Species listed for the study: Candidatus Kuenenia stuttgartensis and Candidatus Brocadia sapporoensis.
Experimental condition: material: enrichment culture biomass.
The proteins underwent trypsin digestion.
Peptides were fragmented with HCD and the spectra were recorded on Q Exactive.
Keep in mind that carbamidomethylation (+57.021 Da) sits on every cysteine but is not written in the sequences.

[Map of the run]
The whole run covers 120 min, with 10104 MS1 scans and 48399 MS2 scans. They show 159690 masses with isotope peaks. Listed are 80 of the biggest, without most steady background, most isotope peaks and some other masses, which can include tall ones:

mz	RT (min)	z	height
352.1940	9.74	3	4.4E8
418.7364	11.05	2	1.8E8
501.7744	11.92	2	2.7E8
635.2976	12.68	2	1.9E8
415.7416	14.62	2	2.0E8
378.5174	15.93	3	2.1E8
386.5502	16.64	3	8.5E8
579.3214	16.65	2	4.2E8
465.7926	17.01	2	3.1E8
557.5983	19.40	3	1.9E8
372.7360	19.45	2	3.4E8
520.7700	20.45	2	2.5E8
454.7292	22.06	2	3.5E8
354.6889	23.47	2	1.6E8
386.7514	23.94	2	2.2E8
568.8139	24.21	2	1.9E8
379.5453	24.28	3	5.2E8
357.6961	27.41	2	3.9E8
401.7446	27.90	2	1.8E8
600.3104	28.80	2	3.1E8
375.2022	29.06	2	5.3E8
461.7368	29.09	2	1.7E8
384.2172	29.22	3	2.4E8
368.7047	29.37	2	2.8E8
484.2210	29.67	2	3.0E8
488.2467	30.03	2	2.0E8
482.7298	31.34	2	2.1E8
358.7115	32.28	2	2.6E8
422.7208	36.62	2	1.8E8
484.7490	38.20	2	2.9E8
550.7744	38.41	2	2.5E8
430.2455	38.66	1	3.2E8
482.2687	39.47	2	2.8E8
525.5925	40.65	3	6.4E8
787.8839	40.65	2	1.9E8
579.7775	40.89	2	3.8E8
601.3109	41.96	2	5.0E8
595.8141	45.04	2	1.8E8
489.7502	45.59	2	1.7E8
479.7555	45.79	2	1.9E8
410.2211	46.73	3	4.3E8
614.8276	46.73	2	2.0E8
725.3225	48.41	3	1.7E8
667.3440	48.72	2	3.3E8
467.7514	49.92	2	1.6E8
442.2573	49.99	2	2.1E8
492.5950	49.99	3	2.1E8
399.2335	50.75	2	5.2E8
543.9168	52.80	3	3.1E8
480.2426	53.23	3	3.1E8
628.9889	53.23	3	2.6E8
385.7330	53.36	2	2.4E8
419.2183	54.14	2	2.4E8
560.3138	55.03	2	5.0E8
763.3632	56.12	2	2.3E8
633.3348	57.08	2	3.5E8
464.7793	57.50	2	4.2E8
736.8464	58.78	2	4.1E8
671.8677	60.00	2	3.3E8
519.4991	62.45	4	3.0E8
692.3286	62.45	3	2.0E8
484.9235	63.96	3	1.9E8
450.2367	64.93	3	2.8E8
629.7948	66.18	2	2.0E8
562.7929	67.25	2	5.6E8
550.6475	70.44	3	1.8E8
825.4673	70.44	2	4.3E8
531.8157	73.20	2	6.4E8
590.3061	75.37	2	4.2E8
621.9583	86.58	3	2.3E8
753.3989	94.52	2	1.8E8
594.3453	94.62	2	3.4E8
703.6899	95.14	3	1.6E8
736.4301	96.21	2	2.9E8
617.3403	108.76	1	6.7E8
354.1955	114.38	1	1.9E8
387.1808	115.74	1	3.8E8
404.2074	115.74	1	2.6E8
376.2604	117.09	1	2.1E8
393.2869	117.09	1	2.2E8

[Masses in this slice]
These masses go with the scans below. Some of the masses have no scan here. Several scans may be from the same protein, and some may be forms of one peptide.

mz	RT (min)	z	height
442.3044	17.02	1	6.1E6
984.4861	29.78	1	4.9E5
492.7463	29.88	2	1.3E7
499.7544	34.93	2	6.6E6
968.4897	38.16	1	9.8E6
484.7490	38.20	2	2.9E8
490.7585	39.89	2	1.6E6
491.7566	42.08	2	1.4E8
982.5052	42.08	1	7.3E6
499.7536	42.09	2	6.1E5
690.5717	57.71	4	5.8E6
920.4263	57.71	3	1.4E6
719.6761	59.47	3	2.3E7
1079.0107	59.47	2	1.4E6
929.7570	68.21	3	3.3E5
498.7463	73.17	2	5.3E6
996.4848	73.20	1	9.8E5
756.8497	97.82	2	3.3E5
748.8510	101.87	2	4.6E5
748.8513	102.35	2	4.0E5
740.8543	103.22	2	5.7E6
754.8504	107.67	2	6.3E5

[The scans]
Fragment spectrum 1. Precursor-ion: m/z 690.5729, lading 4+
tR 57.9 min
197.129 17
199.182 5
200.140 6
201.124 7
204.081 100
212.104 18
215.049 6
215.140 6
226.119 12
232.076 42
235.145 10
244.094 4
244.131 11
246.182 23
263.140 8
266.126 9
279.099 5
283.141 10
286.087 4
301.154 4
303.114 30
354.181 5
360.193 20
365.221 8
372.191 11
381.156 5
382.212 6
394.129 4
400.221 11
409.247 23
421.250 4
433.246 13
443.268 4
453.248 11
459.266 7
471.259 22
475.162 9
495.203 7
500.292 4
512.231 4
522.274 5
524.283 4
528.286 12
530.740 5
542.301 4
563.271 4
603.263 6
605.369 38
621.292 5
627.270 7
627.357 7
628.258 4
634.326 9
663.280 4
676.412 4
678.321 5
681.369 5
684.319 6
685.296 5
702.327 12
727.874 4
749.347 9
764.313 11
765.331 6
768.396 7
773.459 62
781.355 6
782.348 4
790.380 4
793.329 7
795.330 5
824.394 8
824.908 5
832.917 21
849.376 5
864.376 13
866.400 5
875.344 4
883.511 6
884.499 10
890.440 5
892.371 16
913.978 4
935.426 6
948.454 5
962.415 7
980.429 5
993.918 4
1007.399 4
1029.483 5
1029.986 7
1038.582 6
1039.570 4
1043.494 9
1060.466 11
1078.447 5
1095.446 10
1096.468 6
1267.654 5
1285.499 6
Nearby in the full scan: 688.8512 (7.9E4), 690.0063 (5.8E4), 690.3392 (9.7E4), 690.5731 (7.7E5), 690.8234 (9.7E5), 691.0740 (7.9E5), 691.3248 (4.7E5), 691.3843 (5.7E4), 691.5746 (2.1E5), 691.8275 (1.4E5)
Explained peaks:
- PV internal, 197.129
- a2, 204.081
- PN internal, 212.104
- QP internal, 226.119
- b2, 232.076
- VY-CO internal, 235.145
- AGD internal, 244.094
- DK internal, 244.131
- y2, 246.182
- VY internal, 263.140
- HQ internal, 266.126
- YD internal, 279.099
- GDK internal, 301.154
- b3, 303.114
- PVY internal, 360.193
- PAPV internal, 365.221
- AGDK internal, 372.191
- DHQ internal, 381.156
- YDD internal, 394.129
- GDKV internal, 400.221
- y3, 409.247
- PVYV internal, 459.266
- b5, 475.162
- PNWN internal, 512.231
- PAPVY internal, 528.286
- b6, 603.263
- y5, 605.369
- PAPVYV internal, 627.357
- y11++, 634.326
- y6, 676.412
- b7-H2O, 684.319
- b7-NH3, 685.296
- b7, 702.327
- PNWNDH internal, 764.313
- y7, 773.459
- b14-NH3++, 795.330
- y14-NH3++, 824.394
- y14++, 832.917
- y8-NH3, 884.499
- y15++, 890.440
- b9-H2O, 962.415
- b9, 980.429
- b17++, 993.918
- y17++, 1029.483
- y17++ M+1, 1029.986
- y9, 1038.582
- b10, 1095.446
- y11, 1267.654
Best match: CAAGDKVYDDPNWNDHQPAPVYVK (99%)
Protein: Hydrazine synthase subunit alpha (kuste2861, Q1Q0T2, Kuenenia stuttgartiensis)

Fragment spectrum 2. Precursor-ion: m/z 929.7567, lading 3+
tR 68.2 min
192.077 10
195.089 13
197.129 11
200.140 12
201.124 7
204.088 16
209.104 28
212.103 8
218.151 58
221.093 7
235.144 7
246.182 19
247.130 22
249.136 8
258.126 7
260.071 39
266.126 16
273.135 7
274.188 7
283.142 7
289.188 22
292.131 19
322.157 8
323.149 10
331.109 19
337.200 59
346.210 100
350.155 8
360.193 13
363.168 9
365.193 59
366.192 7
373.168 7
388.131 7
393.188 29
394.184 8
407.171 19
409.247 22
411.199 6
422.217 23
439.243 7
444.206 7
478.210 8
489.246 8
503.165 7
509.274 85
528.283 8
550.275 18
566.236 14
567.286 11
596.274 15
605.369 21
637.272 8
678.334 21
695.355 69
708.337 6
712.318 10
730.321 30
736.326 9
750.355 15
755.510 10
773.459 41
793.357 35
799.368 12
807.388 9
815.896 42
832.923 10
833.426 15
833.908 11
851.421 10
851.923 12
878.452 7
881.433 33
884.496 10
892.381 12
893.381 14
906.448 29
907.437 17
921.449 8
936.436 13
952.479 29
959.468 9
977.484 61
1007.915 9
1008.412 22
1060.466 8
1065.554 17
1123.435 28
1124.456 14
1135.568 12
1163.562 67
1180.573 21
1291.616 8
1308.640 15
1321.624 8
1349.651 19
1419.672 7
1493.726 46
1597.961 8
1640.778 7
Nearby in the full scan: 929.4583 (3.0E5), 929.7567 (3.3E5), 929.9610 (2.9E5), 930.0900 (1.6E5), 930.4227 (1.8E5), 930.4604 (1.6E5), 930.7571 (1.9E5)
Relative to scan 1, the neutral mass is about 27.99 Da heavier. Recurring here: that scan's y2, y3, y5, y7 and y14++. Moved by the same mass, divided by the ion's charge: that scan's b3 to 331.109, b7 to 730.321, b9 to 1008.412, b10 to 1123.435, b17++ to 1007.915.
Explained peaks:
- y2, 246.182
- b2, 260.071
- b3, 331.109
- b4, 388.131
- y3, 409.247
- b5, 503.165
- y5, 605.369
- b7-H2O, 712.318
- b7, 730.321
- y7, 773.459
- y14++, 832.923
- y14++ M+1, 833.426
- y15-H2O++, 881.433
- y8-NH3, 884.496
- b8, 893.381
- b17++, 1007.915
- b9, 1008.412
- b10, 1123.435
- y23-NH3++, 1291.616
Best match: (+27.99)-CAAGDKVYDDPNWNDHQPAPVYVK (80%)
Protein: Hydrazine synthase subunit alpha (kuste2861, Q1Q0T2, Kuenenia stuttgartiensis), if the peptide is right

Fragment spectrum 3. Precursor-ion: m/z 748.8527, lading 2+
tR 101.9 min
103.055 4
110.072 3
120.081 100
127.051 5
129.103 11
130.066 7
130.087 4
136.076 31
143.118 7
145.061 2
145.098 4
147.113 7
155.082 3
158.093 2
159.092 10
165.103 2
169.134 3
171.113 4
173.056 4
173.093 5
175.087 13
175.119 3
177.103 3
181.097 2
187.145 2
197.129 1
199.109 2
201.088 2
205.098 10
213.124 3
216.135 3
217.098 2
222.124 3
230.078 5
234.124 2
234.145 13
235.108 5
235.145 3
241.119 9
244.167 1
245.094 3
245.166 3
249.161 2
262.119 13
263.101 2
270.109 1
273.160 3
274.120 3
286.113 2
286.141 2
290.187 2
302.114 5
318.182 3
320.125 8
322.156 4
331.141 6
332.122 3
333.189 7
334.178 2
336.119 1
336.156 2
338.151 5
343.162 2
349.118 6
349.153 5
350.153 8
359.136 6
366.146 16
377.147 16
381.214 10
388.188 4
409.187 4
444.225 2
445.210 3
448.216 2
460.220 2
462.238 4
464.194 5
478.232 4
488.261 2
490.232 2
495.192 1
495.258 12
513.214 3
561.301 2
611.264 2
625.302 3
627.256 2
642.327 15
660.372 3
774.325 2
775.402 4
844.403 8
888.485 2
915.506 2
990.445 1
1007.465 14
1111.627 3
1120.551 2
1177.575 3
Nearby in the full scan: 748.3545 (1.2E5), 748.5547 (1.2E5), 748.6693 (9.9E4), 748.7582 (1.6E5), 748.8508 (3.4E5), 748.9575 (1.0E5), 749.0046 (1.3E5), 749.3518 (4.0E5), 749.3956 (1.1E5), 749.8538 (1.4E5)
Explained peaks:
- imm F, 120.081
- y1-H2O, 129.103
- y1-NH3, 130.087
- imm Y, 136.076
- GI-CO internal, 143.118
- a2, 145.061
- y1, 147.113
- imm W, 159.092
- GI internal, 171.113
- b2, 173.056
- FG-CO internal, 177.103
- FG internal, 205.098
- y2-H2O, 216.135
- FS-H2O internal, 217.098
- FN-CO internal, 234.124
- y2, 234.145
- FS internal, 235.108
- FN internal, 262.119
- b3-H2O, 302.114
- FGI internal, 318.182
- b3, 320.125
- W(+15.99)F-CO internal, 322.156
- GIY internal, 334.178
- YW(+15.99)-CO internal, 338.151
- a4, 349.153
- W(+15.99)F internal, 350.153
- b4-H2O, 359.136
- YW(+15.99) internal, 366.146
- b4, 377.147
- y3, 381.214
- FNF internal, 409.187
- a5, 462.238
- W(+15.99)FN internal, 464.194
- y4-NH3, 478.232
- b5, 490.232
- y4, 495.258
- YW(+15.99)F internal, 513.214
- W(+15.99)FNF internal, 611.264
- y5-NH3, 625.302
- YW(+15.99)FN internal, 627.256
- y5, 642.327
- y6, 844.403
- y7-NH3, 990.445
- y7, 1007.465
- y8, 1120.551
- y9, 1177.575
Best match: GDFGIYW(+15.99)FNFSK (90%)
Protein: Hydrazine synthase subunit alpha (kuste2861, Q1Q0T2, Kuenenia stuttgartiensis)

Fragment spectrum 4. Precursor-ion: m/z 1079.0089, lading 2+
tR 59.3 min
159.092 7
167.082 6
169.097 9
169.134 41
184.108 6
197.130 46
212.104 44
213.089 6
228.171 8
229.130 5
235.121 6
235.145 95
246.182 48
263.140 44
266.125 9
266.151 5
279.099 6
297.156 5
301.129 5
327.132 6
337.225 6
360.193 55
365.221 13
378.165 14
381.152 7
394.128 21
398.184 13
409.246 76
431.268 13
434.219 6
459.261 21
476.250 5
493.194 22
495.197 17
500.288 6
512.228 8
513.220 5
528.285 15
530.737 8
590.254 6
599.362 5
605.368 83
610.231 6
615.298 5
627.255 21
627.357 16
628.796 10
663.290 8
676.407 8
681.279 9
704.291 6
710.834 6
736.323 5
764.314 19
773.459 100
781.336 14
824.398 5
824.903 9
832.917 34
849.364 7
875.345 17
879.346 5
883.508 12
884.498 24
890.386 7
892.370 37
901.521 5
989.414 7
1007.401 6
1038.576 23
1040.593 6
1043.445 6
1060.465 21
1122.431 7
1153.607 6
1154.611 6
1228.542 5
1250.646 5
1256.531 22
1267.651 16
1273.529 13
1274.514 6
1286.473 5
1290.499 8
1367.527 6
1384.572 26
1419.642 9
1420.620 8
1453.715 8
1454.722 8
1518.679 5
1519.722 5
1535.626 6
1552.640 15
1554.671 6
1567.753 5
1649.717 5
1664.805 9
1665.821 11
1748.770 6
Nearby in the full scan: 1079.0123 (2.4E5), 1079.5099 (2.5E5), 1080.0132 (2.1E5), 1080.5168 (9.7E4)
Relative to scan 1, the neutral mass is about 602.26 Da lighter. The peaks in common include scan 1's y2, y3, y5, y6, y7, y9, y11 and y14++. Moved by the same mass: that scan's b9 to 378.165 (b3 here), b10 to 493.194 (b4 here).
Explained peaks:
- imm W, 159.092
- PA internal, 169.097
- PV-CO internal, 169.134
- PN-CO internal, 184.108
- PV internal, 197.130
- PN internal, 212.104
- DP internal, 213.089
- y2-H2O, 228.171
- a2, 235.145
- y2, 246.182
- b2, 263.140
- HQ internal, 266.125
- PAP internal, 266.151
- YD internal, 279.099
- QPA internal, 297.156
- NW internal, 301.129
- DPN internal, 327.132
- PVY internal, 360.193
- PAPV internal, 365.221
- b3, 378.165
- DHQ internal, 381.152
- YDD internal, 394.128
- PNW internal, 398.184
- y3, 409.246
- HQPA internal, 434.219
- PVYV internal, 459.261
- b4, 493.194
- NDHQ internal, 495.197
- PNWN internal, 512.228
- PAPVY internal, 528.285
- b5, 590.254
- y5, 605.368
- PNWND internal, 627.255
- PAPVYV internal, 627.357
- y6, 676.407
- b6, 704.291
- PNWNDH internal, 764.314
- y7, 773.459
- y14-NH3++, 824.398
- y14-NH3++ M+1, 824.903
- y14++, 832.917
- y8-NH3, 884.498
- y8, 901.521
- y9, 1038.576
- y10, 1153.607
- y10 M+1, 1154.611
- y11, 1267.651
- b11-NH3, 1367.527
- b11, 1384.572
- y12, 1453.715
- y12 M+1, 1454.722
- b13-NH3, 1535.626
- b13, 1552.640
- y13, 1567.753
- b14, 1649.717
- y14, 1664.805
- y14 M+1, 1665.821
- b15, 1748.770
Best match: VYDDPNWNDHQPAPVYVK (99%)
Protein: Hydrazine synthase subunit alpha (kuste2861, Q1Q0T2, Kuenenia stuttgartiensis)

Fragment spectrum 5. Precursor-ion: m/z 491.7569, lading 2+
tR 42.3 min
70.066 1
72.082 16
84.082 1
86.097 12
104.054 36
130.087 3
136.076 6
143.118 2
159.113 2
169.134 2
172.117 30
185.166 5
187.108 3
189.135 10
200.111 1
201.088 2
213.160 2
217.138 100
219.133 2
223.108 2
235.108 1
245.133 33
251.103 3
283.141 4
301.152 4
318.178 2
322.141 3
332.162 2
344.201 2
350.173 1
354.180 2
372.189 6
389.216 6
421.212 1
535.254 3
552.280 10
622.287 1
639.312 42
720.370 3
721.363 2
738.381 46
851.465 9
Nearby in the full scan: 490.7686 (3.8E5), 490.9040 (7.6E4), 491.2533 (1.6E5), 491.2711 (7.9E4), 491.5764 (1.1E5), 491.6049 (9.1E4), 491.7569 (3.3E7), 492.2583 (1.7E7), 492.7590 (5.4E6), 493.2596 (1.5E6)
Explained peaks:
- imm V, 72.082
- imm L/I, 86.097
- imm M, 104.054
- imm Y, 136.076
- VS-CO internal, 159.113
- LV-CO internal, 185.166
- VS internal, 187.108
- y1, 189.135
- AE internal, 201.088
- LV internal, 213.160
- a2, 217.138
- SY-CO internal, 223.108
- YA internal, 235.108
- b2, 245.133
- SY internal, 251.103
- y2-NH3, 301.152
- y2, 318.178
- SYA internal, 322.141
- VSY-H2O internal, 332.162
- b3, 344.201
- VSY internal, 350.173
- y3-NH3, 372.189
- y3, 389.216
- VSYA internal, 421.212
- y4-NH3, 535.254
- y4, 552.280
- y5-NH3, 622.287
- y5, 639.312
- y6-H2O, 720.370
- y6, 738.381
- y7, 851.465
Best match: MLVSYAER(+14.02) (85%)
Protein: Hydrazine synthase subunit alpha (kuste2861, Q1Q0T2, Kuenenia stuttgartiensis)

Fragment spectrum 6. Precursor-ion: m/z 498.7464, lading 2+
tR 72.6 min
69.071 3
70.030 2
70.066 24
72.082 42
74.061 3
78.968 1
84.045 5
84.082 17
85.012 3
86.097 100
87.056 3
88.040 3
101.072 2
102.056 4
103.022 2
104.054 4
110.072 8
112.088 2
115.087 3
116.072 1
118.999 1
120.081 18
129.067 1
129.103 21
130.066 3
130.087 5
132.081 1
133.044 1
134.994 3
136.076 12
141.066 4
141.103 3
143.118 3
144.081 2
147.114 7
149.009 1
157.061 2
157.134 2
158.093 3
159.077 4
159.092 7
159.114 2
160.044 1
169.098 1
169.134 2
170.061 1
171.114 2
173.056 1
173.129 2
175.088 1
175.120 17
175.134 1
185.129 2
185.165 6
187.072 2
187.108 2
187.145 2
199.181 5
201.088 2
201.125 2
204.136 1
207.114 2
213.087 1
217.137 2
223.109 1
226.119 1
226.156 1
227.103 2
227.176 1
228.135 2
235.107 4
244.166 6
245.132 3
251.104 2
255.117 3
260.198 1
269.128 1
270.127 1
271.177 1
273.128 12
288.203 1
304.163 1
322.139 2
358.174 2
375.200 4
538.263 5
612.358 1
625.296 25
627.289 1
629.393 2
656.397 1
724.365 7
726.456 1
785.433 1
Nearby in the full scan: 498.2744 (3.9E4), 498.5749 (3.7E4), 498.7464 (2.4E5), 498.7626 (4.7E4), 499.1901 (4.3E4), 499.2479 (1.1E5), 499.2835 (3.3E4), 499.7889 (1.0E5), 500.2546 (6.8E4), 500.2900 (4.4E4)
Explained peaks:
- imm V, 72.082
- imm E-H2O, 84.045
- imm L/I, 86.097
- imm E, 102.056
- imm M, 104.054
- imm R-NH3, 112.088
- imm Y, 136.076
- y1-NH3, 158.093
- VS-CO internal, 159.114
- b1, 160.044
- VS-H2O internal, 169.098
- y1, 175.120
- VS internal, 187.108
- AE internal, 201.088
- YA-CO internal, 207.114
- SY-CO internal, 223.109
- YA internal, 235.107
- a2, 245.132
- SY internal, 251.104
- b2-H2O, 255.117
- b2, 273.128
- y2, 304.163
- SYA internal, 322.139
- y3-NH3, 358.174
- y3, 375.200
- y4, 538.263
- y5, 625.296
- y6, 724.365
Best match: (+27.99)-MLVSYAER (85%)
Protein: Hydrazine synthase subunit alpha (kuste2861, Q1Q0T2, Kuenenia stuttgartiensis)

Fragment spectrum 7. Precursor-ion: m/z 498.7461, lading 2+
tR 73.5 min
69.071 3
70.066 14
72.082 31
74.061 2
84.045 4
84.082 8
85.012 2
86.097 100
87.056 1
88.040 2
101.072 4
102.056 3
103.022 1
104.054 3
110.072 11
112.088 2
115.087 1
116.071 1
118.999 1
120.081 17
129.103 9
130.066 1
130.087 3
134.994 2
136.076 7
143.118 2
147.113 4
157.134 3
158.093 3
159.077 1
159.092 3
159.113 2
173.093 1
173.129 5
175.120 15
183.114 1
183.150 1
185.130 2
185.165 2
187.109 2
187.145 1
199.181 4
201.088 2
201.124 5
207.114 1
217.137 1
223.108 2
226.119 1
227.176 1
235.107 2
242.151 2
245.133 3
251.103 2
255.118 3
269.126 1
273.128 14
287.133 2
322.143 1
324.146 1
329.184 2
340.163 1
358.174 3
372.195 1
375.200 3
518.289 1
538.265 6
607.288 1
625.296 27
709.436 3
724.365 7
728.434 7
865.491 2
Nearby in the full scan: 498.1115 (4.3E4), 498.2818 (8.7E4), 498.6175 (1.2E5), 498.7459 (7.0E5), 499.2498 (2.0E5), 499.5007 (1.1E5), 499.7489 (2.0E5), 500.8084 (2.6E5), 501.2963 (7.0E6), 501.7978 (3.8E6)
The same precursor as scan 6. Recurring here: scan 6's b2, y1, y3, y4, y5 and y6.
Explained peaks:
- imm V, 72.082
- imm E-H2O, 84.045
- imm L/I, 86.097
- imm E, 102.056
- imm M, 104.054
- imm R-NH3, 112.088
- imm Y, 136.076
- y1-NH3, 158.093
- VS-CO internal, 159.113
- AE-CO internal, 173.093
- y1, 175.120
- VS internal, 187.109
- AE internal, 201.088
- YA-CO internal, 207.114
- SY-CO internal, 223.108
- YA internal, 235.107
- a2, 245.133
- SY internal, 251.103
- b2-H2O, 255.118
- b2, 273.128
- y2-NH3, 287.133
- SYA internal, 322.143
- y3-NH3, 358.174
- b3, 372.195
- y3, 375.200
- y4, 538.265
- y5-H2O, 607.288
- y5, 625.296
- y6, 724.365
Best match: (+27.99)-MLVSYAER (85%)
Protein: Hydrazine synthase subunit alpha (kuste2861, Q1Q0T2, Kuenenia stuttgartiensis)

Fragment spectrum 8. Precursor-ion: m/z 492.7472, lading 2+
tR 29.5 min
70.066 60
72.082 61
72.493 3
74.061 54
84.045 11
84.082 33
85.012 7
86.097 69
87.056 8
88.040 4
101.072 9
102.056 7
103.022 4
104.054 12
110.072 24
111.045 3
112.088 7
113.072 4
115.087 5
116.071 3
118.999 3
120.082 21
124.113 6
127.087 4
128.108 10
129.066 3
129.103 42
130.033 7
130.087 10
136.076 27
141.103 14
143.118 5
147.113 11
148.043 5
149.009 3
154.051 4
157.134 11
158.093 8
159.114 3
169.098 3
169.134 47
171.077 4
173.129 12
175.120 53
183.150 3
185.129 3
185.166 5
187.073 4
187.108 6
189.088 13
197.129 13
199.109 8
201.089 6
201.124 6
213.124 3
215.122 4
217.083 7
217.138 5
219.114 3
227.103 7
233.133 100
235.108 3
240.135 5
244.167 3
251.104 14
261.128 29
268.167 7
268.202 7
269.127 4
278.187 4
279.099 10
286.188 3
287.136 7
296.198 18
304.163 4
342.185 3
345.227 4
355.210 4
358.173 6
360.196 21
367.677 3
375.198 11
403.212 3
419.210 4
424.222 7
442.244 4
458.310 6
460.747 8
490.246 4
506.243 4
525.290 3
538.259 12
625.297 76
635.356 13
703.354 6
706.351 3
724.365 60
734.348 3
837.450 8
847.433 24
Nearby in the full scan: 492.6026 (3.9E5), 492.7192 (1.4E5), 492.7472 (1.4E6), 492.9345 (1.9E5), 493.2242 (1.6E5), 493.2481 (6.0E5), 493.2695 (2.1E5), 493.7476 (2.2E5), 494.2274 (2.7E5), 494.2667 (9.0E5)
Relative to scan 7, the neutral mass is about 12.00 Da lighter. Recurring here: scan 7's y1, y3, y4, y5 and y6. Moved by the same mass: scan 7's b2 to 261.128, b3 to 360.196.
Explained peaks:
- imm V, 72.082
- imm E-H2O, 84.045
- imm L/I, 86.097
- imm E, 102.056
- imm M, 104.054
- imm R-NH3, 112.088
- imm Y, 136.076
- y1-NH3, 158.093
- VS-CO internal, 159.114
- VS-H2O internal, 169.098
- y1, 175.120
- VS internal, 187.108
- b2-CH4SO, 197.129
- AE internal, 201.089
- a2, 233.133
- YA internal, 235.108
- SY internal, 251.104
- b2, 261.128
- y2-NH3, 287.136
- b3-CH4SO, 296.198
- y2, 304.163
- b3-H2O, 342.185
- y3-NH3, 358.173
- b3, 360.196
- y3, 375.198
- precursor-CH4SO++, 460.747
- y4, 538.259
- y5, 625.297
- y6-H2O, 706.351
- y6, 724.365
- y7, 837.450
Best match: M(+15.99)LVSYAER (99%)
Protein: Hydrazine synthase subunit alpha (kuste2861, Q1Q0T2, Kuenenia stuttgartiensis)

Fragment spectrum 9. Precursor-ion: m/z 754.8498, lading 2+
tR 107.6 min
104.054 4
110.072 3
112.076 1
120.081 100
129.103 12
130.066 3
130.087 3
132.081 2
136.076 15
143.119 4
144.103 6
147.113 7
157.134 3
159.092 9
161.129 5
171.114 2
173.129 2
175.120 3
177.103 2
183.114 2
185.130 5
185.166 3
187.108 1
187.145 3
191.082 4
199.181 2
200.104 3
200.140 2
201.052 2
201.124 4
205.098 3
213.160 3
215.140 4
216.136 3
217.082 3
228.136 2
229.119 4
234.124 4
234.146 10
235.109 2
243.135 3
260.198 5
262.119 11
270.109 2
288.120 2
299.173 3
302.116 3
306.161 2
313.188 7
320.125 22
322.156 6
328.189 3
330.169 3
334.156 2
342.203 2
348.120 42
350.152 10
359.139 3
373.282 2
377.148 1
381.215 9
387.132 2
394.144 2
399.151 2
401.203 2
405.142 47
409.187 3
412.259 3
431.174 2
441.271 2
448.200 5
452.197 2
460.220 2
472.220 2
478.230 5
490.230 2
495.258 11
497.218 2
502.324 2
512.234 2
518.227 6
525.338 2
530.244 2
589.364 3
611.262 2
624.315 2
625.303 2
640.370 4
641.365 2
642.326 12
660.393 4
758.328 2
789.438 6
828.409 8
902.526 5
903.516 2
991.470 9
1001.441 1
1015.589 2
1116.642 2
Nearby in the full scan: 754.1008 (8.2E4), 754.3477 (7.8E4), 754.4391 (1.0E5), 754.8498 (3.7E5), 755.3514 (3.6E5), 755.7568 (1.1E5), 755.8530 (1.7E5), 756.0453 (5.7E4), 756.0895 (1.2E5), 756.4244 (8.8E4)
Against scan 3, this peptide measures about 11.99 Da heavier. Shared peaks include that scan's y1, y2, y3, y4 and y5.
Explained peaks:
- imm F, 120.081
- y1-H2O, 129.103
- y1-NH3, 130.087
- imm Y, 136.076
- GI-CO internal, 143.119
- y1, 147.113
- imm W, 159.092
- GI internal, 171.114
- FG-CO internal, 177.103
- b2, 201.052
- FG internal, 205.098
- y2-H2O, 216.136
- FN-CO internal, 234.124
- y2, 234.146
- FS internal, 235.109
- FN internal, 262.119
- WF-CO internal, 306.161
- a3, 320.125
- YW-CO internal, 322.156
- WF internal, 334.156
- b3, 348.120
- YW internal, 350.152
- a4, 377.148
- y3, 381.215
- b4-H2O, 387.132
- b4, 405.142
- FNF internal, 409.187
- WFN internal, 448.200
- y4-NH3, 478.230
- a5, 490.230
- y4, 495.258
- YWF internal, 497.218
- b5, 518.227
- YWFN internal, 611.262
- y5-H2O, 624.315
- y5-NH3, 625.303
- y5, 642.326
- y6, 828.409
- y7, 991.470
Best match: (+27.99)-GDFGIYWFNFSK (90%)
Protein: Hydrazine synthase subunit alpha (kuste2861, Q1Q0T2, Kuenenia stuttgartiensis)

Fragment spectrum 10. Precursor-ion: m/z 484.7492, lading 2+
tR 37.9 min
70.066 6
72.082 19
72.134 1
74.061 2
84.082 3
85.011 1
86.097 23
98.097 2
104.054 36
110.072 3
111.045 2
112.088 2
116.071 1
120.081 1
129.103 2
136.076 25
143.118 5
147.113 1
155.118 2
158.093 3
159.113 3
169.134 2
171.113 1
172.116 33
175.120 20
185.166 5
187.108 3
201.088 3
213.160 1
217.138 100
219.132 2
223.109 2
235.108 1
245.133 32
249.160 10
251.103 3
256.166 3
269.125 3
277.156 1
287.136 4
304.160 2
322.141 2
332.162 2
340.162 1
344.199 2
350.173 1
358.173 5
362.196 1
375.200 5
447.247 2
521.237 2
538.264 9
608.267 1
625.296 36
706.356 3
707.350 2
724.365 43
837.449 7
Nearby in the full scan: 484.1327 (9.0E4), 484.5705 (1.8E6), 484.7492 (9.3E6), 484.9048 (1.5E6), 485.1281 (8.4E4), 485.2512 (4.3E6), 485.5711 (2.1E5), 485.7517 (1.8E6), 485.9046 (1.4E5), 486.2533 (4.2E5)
Relative to scan 5, the neutral mass is about 14.02 Da lighter. Recurring here: that scan's b2 and b3. Shifted by that mass: scan 5's y1 to 175.120, y2 to 304.160, y3 to 375.200, y4 to 538.264, y5 to 625.296.
Explained peaks:
- imm V, 72.082
- imm L/I, 86.097
- imm M, 104.054
- imm R-NH3, 112.088
- imm Y, 136.076
- y1-NH3, 158.093
- VS-CO internal, 159.113
- y1, 175.120
- LV-CO internal, 185.166
- VS internal, 187.108
- AE internal, 201.088
- LV internal, 213.160
- a2, 217.138
- SY-CO internal, 223.109
- YA internal, 235.108
- b2, 245.133
- SY internal, 251.103
- y2-NH3, 287.136
- y2, 304.160
- SYA internal, 322.141
- VSY-H2O internal, 332.162
- b3, 344.199
- VSY internal, 350.173
- y3-NH3, 358.173
- y3, 375.200
- y4-NH3, 521.237
- y4, 538.264
- y5-NH3, 608.267
- y5, 625.296
- y6-H2O, 706.356
- y6, 724.365
- y7, 837.449
Best match: MLVSYAER (99%)
Protein: Hydrazine synthase subunit alpha (kuste2861, Q1Q0T2, Kuenenia stuttgartiensis)

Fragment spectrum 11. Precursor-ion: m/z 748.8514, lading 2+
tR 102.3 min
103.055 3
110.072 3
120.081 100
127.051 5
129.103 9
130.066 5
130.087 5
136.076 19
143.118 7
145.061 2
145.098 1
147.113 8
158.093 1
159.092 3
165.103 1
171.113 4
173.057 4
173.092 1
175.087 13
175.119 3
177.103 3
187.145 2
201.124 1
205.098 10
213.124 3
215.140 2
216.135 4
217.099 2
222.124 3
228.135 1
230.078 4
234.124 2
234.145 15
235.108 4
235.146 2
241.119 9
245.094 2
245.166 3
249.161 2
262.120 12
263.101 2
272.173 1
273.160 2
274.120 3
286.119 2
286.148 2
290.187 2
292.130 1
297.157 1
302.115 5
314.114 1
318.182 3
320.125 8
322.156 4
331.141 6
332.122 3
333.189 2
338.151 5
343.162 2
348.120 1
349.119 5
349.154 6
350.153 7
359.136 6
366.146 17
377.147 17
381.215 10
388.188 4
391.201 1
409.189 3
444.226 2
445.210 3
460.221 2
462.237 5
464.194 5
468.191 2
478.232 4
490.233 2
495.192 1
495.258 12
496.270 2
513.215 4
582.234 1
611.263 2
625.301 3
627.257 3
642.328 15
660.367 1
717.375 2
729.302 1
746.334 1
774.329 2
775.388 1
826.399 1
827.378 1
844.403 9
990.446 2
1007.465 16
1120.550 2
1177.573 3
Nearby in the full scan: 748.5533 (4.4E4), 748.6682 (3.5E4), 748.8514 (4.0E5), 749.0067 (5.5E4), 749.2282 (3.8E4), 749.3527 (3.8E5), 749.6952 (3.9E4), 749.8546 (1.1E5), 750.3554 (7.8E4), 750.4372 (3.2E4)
The same precursor as scan 3 and at about the same time. The peaks in common include that scan's y2, y3, y4, y5, y6, y7, y8 and y9.
Explained peaks:
- imm F, 120.081
- y1-H2O, 129.103
- y1-NH3, 130.087
- imm Y, 136.076
- GI-CO internal, 143.118
- a2, 145.061
- y1, 147.113
- imm W, 159.092
- GI internal, 171.113
- b2, 173.057
- FG-CO internal, 177.103
- FG internal, 205.098
- y2-H2O, 216.135
- FS-H2O internal, 217.099
- FN-CO internal, 234.124
- y2, 234.145
- FS internal, 235.108
- FN internal, 262.120
- a3, 292.130
- b3-H2O, 302.115
- FGI internal, 318.182
- b3, 320.125
- W(+15.99)F-CO internal, 322.156
- YW(+15.99)-CO internal, 338.151
- a4, 349.154
- W(+15.99)F internal, 350.153
- b4-H2O, 359.136
- YW(+15.99) internal, 366.146
- b4, 377.147
- y3, 381.215
- FNF internal, 409.189
- a5, 462.237
- W(+15.99)FN internal, 464.194
- y4-NH3, 478.232
- b5, 490.233
- y4, 495.258
- YW(+15.99)F internal, 513.215
- W(+15.99)FNF internal, 611.263
- y5-NH3, 625.301
- YW(+15.99)FN internal, 627.257
- y5, 642.328
- y6-H2O, 826.399
- y6-NH3, 827.378
- y6, 844.403
- y7-NH3, 990.446
- y7, 1007.465
- y8, 1120.550
- y9, 1177.573
Best match: GDFGIYW(+15.99)FNFSK (90%)
Protein: Hydrazine synthase subunit alpha (kuste2861, Q1Q0T2, Kuenenia stuttgartiensis)

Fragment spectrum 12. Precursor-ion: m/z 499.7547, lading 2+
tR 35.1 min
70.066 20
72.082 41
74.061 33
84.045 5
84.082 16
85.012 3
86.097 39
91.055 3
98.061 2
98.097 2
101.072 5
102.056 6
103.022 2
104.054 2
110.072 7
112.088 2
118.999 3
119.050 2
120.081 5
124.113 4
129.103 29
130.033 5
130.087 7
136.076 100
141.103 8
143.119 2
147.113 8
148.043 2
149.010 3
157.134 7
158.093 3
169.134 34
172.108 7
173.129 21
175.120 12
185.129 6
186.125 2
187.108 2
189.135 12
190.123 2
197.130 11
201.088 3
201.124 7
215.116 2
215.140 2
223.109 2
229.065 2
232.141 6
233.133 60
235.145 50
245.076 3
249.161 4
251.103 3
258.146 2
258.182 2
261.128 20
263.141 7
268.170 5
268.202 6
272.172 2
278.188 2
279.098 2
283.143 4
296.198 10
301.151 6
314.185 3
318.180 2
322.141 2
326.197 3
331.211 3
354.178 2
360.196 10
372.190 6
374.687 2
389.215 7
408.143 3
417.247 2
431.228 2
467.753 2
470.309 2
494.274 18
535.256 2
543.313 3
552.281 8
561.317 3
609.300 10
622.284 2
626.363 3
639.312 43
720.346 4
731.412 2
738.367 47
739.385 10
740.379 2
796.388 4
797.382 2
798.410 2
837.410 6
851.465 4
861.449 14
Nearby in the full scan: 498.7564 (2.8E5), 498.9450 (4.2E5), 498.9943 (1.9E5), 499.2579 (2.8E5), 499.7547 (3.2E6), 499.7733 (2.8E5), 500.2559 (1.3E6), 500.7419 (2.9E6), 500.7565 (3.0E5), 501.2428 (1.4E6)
Relative to scan 8, the neutral mass is about 14.01 Da heavier. The peaks in common include scan 8's b2, b3 and y1. Moved by the same mass: scan 8's y2 to 318.180, y3 to 389.215, y4 to 552.281, y5 to 639.312, y7 to 851.465.
Explained peaks:
- imm V, 72.082
- imm L/I, 86.097
- imm M, 104.054
- imm R-NH3, 112.088
- imm Y, 136.076
- y1-NH3, 158.093
- y1, 175.120
- VS internal, 187.108
- b2-CH4SO, 197.130
- SY-CO internal, 223.109
- a2, 233.133
- SY internal, 251.103
- b2, 261.128
- b3-CH4SO, 296.198
- y2-NH3, 301.151
- y2, 318.180
- SYA internal, 322.141
- b3, 360.196
- y3-NH3, 372.190
- y3, 389.215
- precursor-CH4SO++, 467.753
- y4-NH3, 535.256
- y4, 552.281
- y5-NH3, 622.284
- y5, 639.312
- y7, 851.465
Best match: M(+15.99)LVSYAE(+14.02)R (70%) or M(+15.99)LVSYAER(+14.02) (20%)
Protein: Hydrazine synthase subunit alpha (kuste2861, Q1Q0T2, Kuenenia stuttgartiensis)

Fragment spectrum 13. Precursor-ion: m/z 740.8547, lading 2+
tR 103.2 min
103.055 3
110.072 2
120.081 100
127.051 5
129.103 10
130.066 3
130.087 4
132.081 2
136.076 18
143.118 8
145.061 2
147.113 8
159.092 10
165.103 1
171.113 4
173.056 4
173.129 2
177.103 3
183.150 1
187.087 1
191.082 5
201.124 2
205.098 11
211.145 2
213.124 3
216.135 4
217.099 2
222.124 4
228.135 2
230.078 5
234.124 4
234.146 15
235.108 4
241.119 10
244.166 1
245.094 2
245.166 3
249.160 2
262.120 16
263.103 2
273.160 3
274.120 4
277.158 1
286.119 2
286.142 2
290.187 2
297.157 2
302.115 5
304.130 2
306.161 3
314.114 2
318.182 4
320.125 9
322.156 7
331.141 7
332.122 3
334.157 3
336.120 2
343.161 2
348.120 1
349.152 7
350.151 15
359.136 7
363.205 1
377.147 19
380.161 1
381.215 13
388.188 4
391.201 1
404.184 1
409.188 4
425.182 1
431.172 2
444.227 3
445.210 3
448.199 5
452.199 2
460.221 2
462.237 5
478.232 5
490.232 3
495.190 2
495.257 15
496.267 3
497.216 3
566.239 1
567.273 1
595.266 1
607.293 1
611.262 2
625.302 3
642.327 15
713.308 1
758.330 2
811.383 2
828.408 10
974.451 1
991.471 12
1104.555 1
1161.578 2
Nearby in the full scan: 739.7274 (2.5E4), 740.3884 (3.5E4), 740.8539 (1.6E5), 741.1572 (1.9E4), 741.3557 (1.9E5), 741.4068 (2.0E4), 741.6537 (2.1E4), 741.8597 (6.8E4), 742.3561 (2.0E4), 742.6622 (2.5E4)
Compared with scan 11, this peptide measures about 15.99 Da lighter. The peaks in common include that scan's b3, b4, b5, y1, y2, y3, y4 and y5. Shifted by that mass: that scan's y6 to 828.408, y7 to 991.471, y8 to 1104.555, y9 to 1161.578.
Explained peaks:
- imm F, 120.081
- y1-H2O, 129.103
- y1-NH3, 130.087
- imm Y, 136.076
- GI-CO internal, 143.118
- a2, 145.061
- y1, 147.113
- imm W, 159.092
- GI internal, 171.113
- b2, 173.056
- FG-CO internal, 177.103
- FG internal, 205.098
- y2-H2O, 216.135
- FS-H2O internal, 217.099
- FN-CO internal, 234.124
- y2, 234.146
- FS internal, 235.108
- IY-CO internal, 249.160
- FN internal, 262.120
- DF internal, 263.103
- IY internal, 277.158
- b3-H2O, 302.115
- WF-CO internal, 306.161
- FGI internal, 318.182
- b3, 320.125
- YW-CO internal, 322.156
- WF internal, 334.157
- a4, 349.152
- YW internal, 350.151
- b4-H2O, 359.136
- y3-H2O, 363.205
- b4, 377.147
- y3, 381.215
- FNF internal, 409.188
- WFN internal, 448.199
- a5, 462.237
- y4-NH3, 478.232
- b5, 490.232
- y4, 495.257
- WFNF internal, 595.266
- YWFN internal, 611.262
- y5-NH3, 625.302
- y5, 642.327
- y6-NH3, 811.383
- y6, 828.408
- y7-NH3, 974.451
- y7, 991.471
- y8, 1104.555
- y9, 1161.578
Best match: GDFGIYWFNFSK (99%)
Protein: Hydrazine synthase subunit alpha (kuste2861, Q1Q0T2, Kuenenia stuttgartiensis)

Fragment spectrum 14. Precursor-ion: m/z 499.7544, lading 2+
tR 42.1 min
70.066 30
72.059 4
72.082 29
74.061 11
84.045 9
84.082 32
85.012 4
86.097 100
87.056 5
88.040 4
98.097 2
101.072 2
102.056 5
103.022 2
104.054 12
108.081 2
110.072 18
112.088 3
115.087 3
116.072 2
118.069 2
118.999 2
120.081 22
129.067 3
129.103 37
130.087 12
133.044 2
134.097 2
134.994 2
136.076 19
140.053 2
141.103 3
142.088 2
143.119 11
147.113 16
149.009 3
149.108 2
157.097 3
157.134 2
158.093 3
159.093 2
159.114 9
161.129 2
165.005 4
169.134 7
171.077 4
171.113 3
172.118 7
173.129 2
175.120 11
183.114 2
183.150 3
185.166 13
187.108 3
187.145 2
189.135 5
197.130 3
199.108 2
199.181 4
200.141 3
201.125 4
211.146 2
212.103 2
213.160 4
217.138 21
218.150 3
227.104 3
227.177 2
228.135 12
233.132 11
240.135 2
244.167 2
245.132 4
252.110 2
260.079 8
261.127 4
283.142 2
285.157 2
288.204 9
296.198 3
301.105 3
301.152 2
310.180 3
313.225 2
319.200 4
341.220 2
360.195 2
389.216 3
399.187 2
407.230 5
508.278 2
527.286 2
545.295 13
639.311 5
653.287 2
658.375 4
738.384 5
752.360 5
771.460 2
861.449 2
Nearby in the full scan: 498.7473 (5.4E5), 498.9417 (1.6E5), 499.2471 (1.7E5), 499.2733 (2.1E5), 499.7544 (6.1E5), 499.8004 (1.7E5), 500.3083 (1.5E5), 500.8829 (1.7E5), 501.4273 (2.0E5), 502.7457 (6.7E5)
Explained peaks: none
Best match: not identified

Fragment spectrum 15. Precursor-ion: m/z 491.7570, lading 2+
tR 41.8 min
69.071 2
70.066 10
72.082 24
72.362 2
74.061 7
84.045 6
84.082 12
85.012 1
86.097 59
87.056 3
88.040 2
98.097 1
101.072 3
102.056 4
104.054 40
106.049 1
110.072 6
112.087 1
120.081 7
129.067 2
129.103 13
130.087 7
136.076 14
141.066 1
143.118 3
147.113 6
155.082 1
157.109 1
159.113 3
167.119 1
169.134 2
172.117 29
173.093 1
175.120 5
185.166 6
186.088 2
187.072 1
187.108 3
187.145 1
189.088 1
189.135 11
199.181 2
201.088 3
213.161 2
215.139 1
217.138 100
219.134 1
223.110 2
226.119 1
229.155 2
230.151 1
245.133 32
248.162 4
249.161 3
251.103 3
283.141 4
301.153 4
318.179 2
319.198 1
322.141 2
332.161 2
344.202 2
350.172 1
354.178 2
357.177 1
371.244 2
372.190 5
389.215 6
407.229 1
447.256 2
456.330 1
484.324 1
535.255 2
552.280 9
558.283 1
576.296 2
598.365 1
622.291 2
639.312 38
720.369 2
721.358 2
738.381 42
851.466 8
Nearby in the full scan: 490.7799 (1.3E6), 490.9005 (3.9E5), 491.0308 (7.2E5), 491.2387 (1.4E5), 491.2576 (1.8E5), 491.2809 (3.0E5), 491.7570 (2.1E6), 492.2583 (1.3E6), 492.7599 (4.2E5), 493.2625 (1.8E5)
The same precursor as scan 5 and at about the same time. A modification may sit on another residue here, which would move the fragments between the two sites. The peaks in common include that scan's b2, b3, y2, y3, y4, y5, y6 and y7.
Explained peaks:
- imm V, 72.082
- imm L/I, 86.097
- imm M, 104.054
- imm R-NH3, 112.087
- imm Y, 136.076
- y1-H2O, 157.109
- VS-CO internal, 159.113
- y1, 175.120
- LV-CO internal, 185.166
- VS internal, 187.108
- LV internal, 213.161
- a2, 217.138
- SY-CO internal, 223.110
- b2, 245.133
- SY internal, 251.103
- y2-NH3, 301.153
- y2, 318.179
- SYA internal, 322.141
- VSY-H2O internal, 332.161
- b3, 344.202
- VSY internal, 350.172
- y3-NH3, 372.190
- y3, 389.215
- y4-NH3, 535.255
- y4, 552.280
- y5-NH3, 622.291
- y5, 639.312
- y6-H2O, 720.369
- y6-NH3, 721.358
- y6, 738.381
- y7, 851.466
Best match: MLVSYAE(+14.02)R (80%) or MLVSYAER(+14.02) (10%)
Protein: Hydrazine synthase subunit alpha (kuste2861, Q1Q0T2, Kuenenia stuttgartiensis)

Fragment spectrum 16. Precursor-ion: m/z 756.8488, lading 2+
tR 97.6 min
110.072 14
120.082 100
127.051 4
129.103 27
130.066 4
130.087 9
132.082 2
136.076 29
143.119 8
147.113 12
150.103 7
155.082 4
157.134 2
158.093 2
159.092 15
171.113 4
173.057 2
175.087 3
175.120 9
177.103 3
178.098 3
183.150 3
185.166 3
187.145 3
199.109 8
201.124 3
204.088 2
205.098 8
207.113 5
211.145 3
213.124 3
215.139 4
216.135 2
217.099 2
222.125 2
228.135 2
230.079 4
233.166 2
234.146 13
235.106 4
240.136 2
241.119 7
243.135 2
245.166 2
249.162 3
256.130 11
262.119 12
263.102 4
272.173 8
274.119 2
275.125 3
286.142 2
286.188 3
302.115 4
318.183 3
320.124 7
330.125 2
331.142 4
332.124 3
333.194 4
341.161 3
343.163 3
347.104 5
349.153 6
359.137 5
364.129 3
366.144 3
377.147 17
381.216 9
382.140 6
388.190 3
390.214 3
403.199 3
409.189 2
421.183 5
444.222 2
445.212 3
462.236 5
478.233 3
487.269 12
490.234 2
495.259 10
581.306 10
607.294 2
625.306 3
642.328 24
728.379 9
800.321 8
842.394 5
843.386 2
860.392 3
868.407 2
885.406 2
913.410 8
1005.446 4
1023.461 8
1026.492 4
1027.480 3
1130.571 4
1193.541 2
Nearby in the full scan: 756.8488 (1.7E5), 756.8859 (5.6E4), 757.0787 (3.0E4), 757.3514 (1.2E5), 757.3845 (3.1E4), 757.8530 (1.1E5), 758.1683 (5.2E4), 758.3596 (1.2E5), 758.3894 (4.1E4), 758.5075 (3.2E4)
Relative to scan 13, the neutral mass is about 31.99 Da heavier. The peaks in common include that scan's b3, b4, b5, y1, y2, y3, y4 and y5. Shifted by that mass: that scan's y6 to 860.392, y7 to 1023.461.
Explained peaks:
- imm F, 120.082
- y1-H2O, 129.103
- y1-NH3, 130.087
- imm Y, 136.076
- GI-CO internal, 143.119
- y1, 147.113
- imm W, 159.092
- GI internal, 171.113
- b2, 173.057
- FG-CO internal, 177.103
- FG internal, 205.098
- y2-H2O, 216.135
- y2, 234.146
- FN internal, 262.119
- DF internal, 263.102
- b3-H2O, 302.115
- FGI internal, 318.183
- b3, 320.124
- a4, 349.153
- b4-H2O, 359.137
- W(+31.99)F internal, 366.144
- b4, 377.147
- y3, 381.216
- YW(+31.99) internal, 382.140
- FNF internal, 409.189
- a5, 462.236
- y4-NH3, 478.233
- b5, 490.234
- y4, 495.259
- y5-NH3, 625.306
- y5, 642.328
- y6-H2O, 842.394
- y6, 860.392
- y7-H2O, 1005.446
- y7, 1023.461
Best match: GDFGIYW(+31.99)FNFSK (90%)
Protein: Hydrazine synthase subunit alpha (kuste2861, Q1Q0T2, Kuenenia stuttgartiensis)

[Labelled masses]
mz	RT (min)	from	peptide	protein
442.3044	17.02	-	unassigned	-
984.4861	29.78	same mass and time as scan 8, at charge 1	M(+15.99)LVSYAER	kuste2861
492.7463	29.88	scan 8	M(+15.99)LVSYAER	kuste2861
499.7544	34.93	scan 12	M(+15.99)LVSYAE(+14.02)R (site uncertain)	kuste2861
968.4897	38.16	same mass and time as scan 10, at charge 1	MLVSYAER	kuste2861
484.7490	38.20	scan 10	MLVSYAER	kuste2861
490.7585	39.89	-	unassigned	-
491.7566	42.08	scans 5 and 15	MLVSYAER(+14.02)	kuste2861
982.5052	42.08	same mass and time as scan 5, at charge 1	MLVSYAER(+14.02)	kuste2861
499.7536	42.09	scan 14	unassigned	-
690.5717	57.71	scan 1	CAAGDKVYDDPNWNDHQPAPVYVK	kuste2861
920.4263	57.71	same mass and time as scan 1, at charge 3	CAAGDKVYDDPNWNDHQPAPVYVK	kuste2861
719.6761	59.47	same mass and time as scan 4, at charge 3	VYDDPNWNDHQPAPVYVK	kuste2861
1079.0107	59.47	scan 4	VYDDPNWNDHQPAPVYVK	kuste2861
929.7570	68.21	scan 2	(+27.99)-CAAGDKVYDDPNWNDHQPAPVYVK (uncertain)	kuste2861, if the peptide is right
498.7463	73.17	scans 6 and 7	(+27.99)-MLVSYAER	kuste2861
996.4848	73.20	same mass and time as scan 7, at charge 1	(+27.99)-MLVSYAER	kuste2861
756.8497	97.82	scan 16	GDFGIYW(+31.99)FNFSK	kuste2861
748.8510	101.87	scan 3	GDFGIYW(+15.99)FNFSK	kuste2861
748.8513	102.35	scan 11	GDFGIYW(+15.99)FNFSK	kuste2861
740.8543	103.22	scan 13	GDFGIYWFNFSK	kuste2861
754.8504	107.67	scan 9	(+27.99)-GDFGIYWFNFSK	kuste2861

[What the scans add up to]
- Scans 1, 3, 4, 5, 6, 7, 8, 9, 10, 11, 12, 13, 15 and 16: 4 peptides of Hydrazine synthase subunit alpha (kuste2861, Q1Q0T2, Kuenenia stuttgartiensis). These scans cover residues 375-418 of its 809 residues. Scan 2 may belong here too.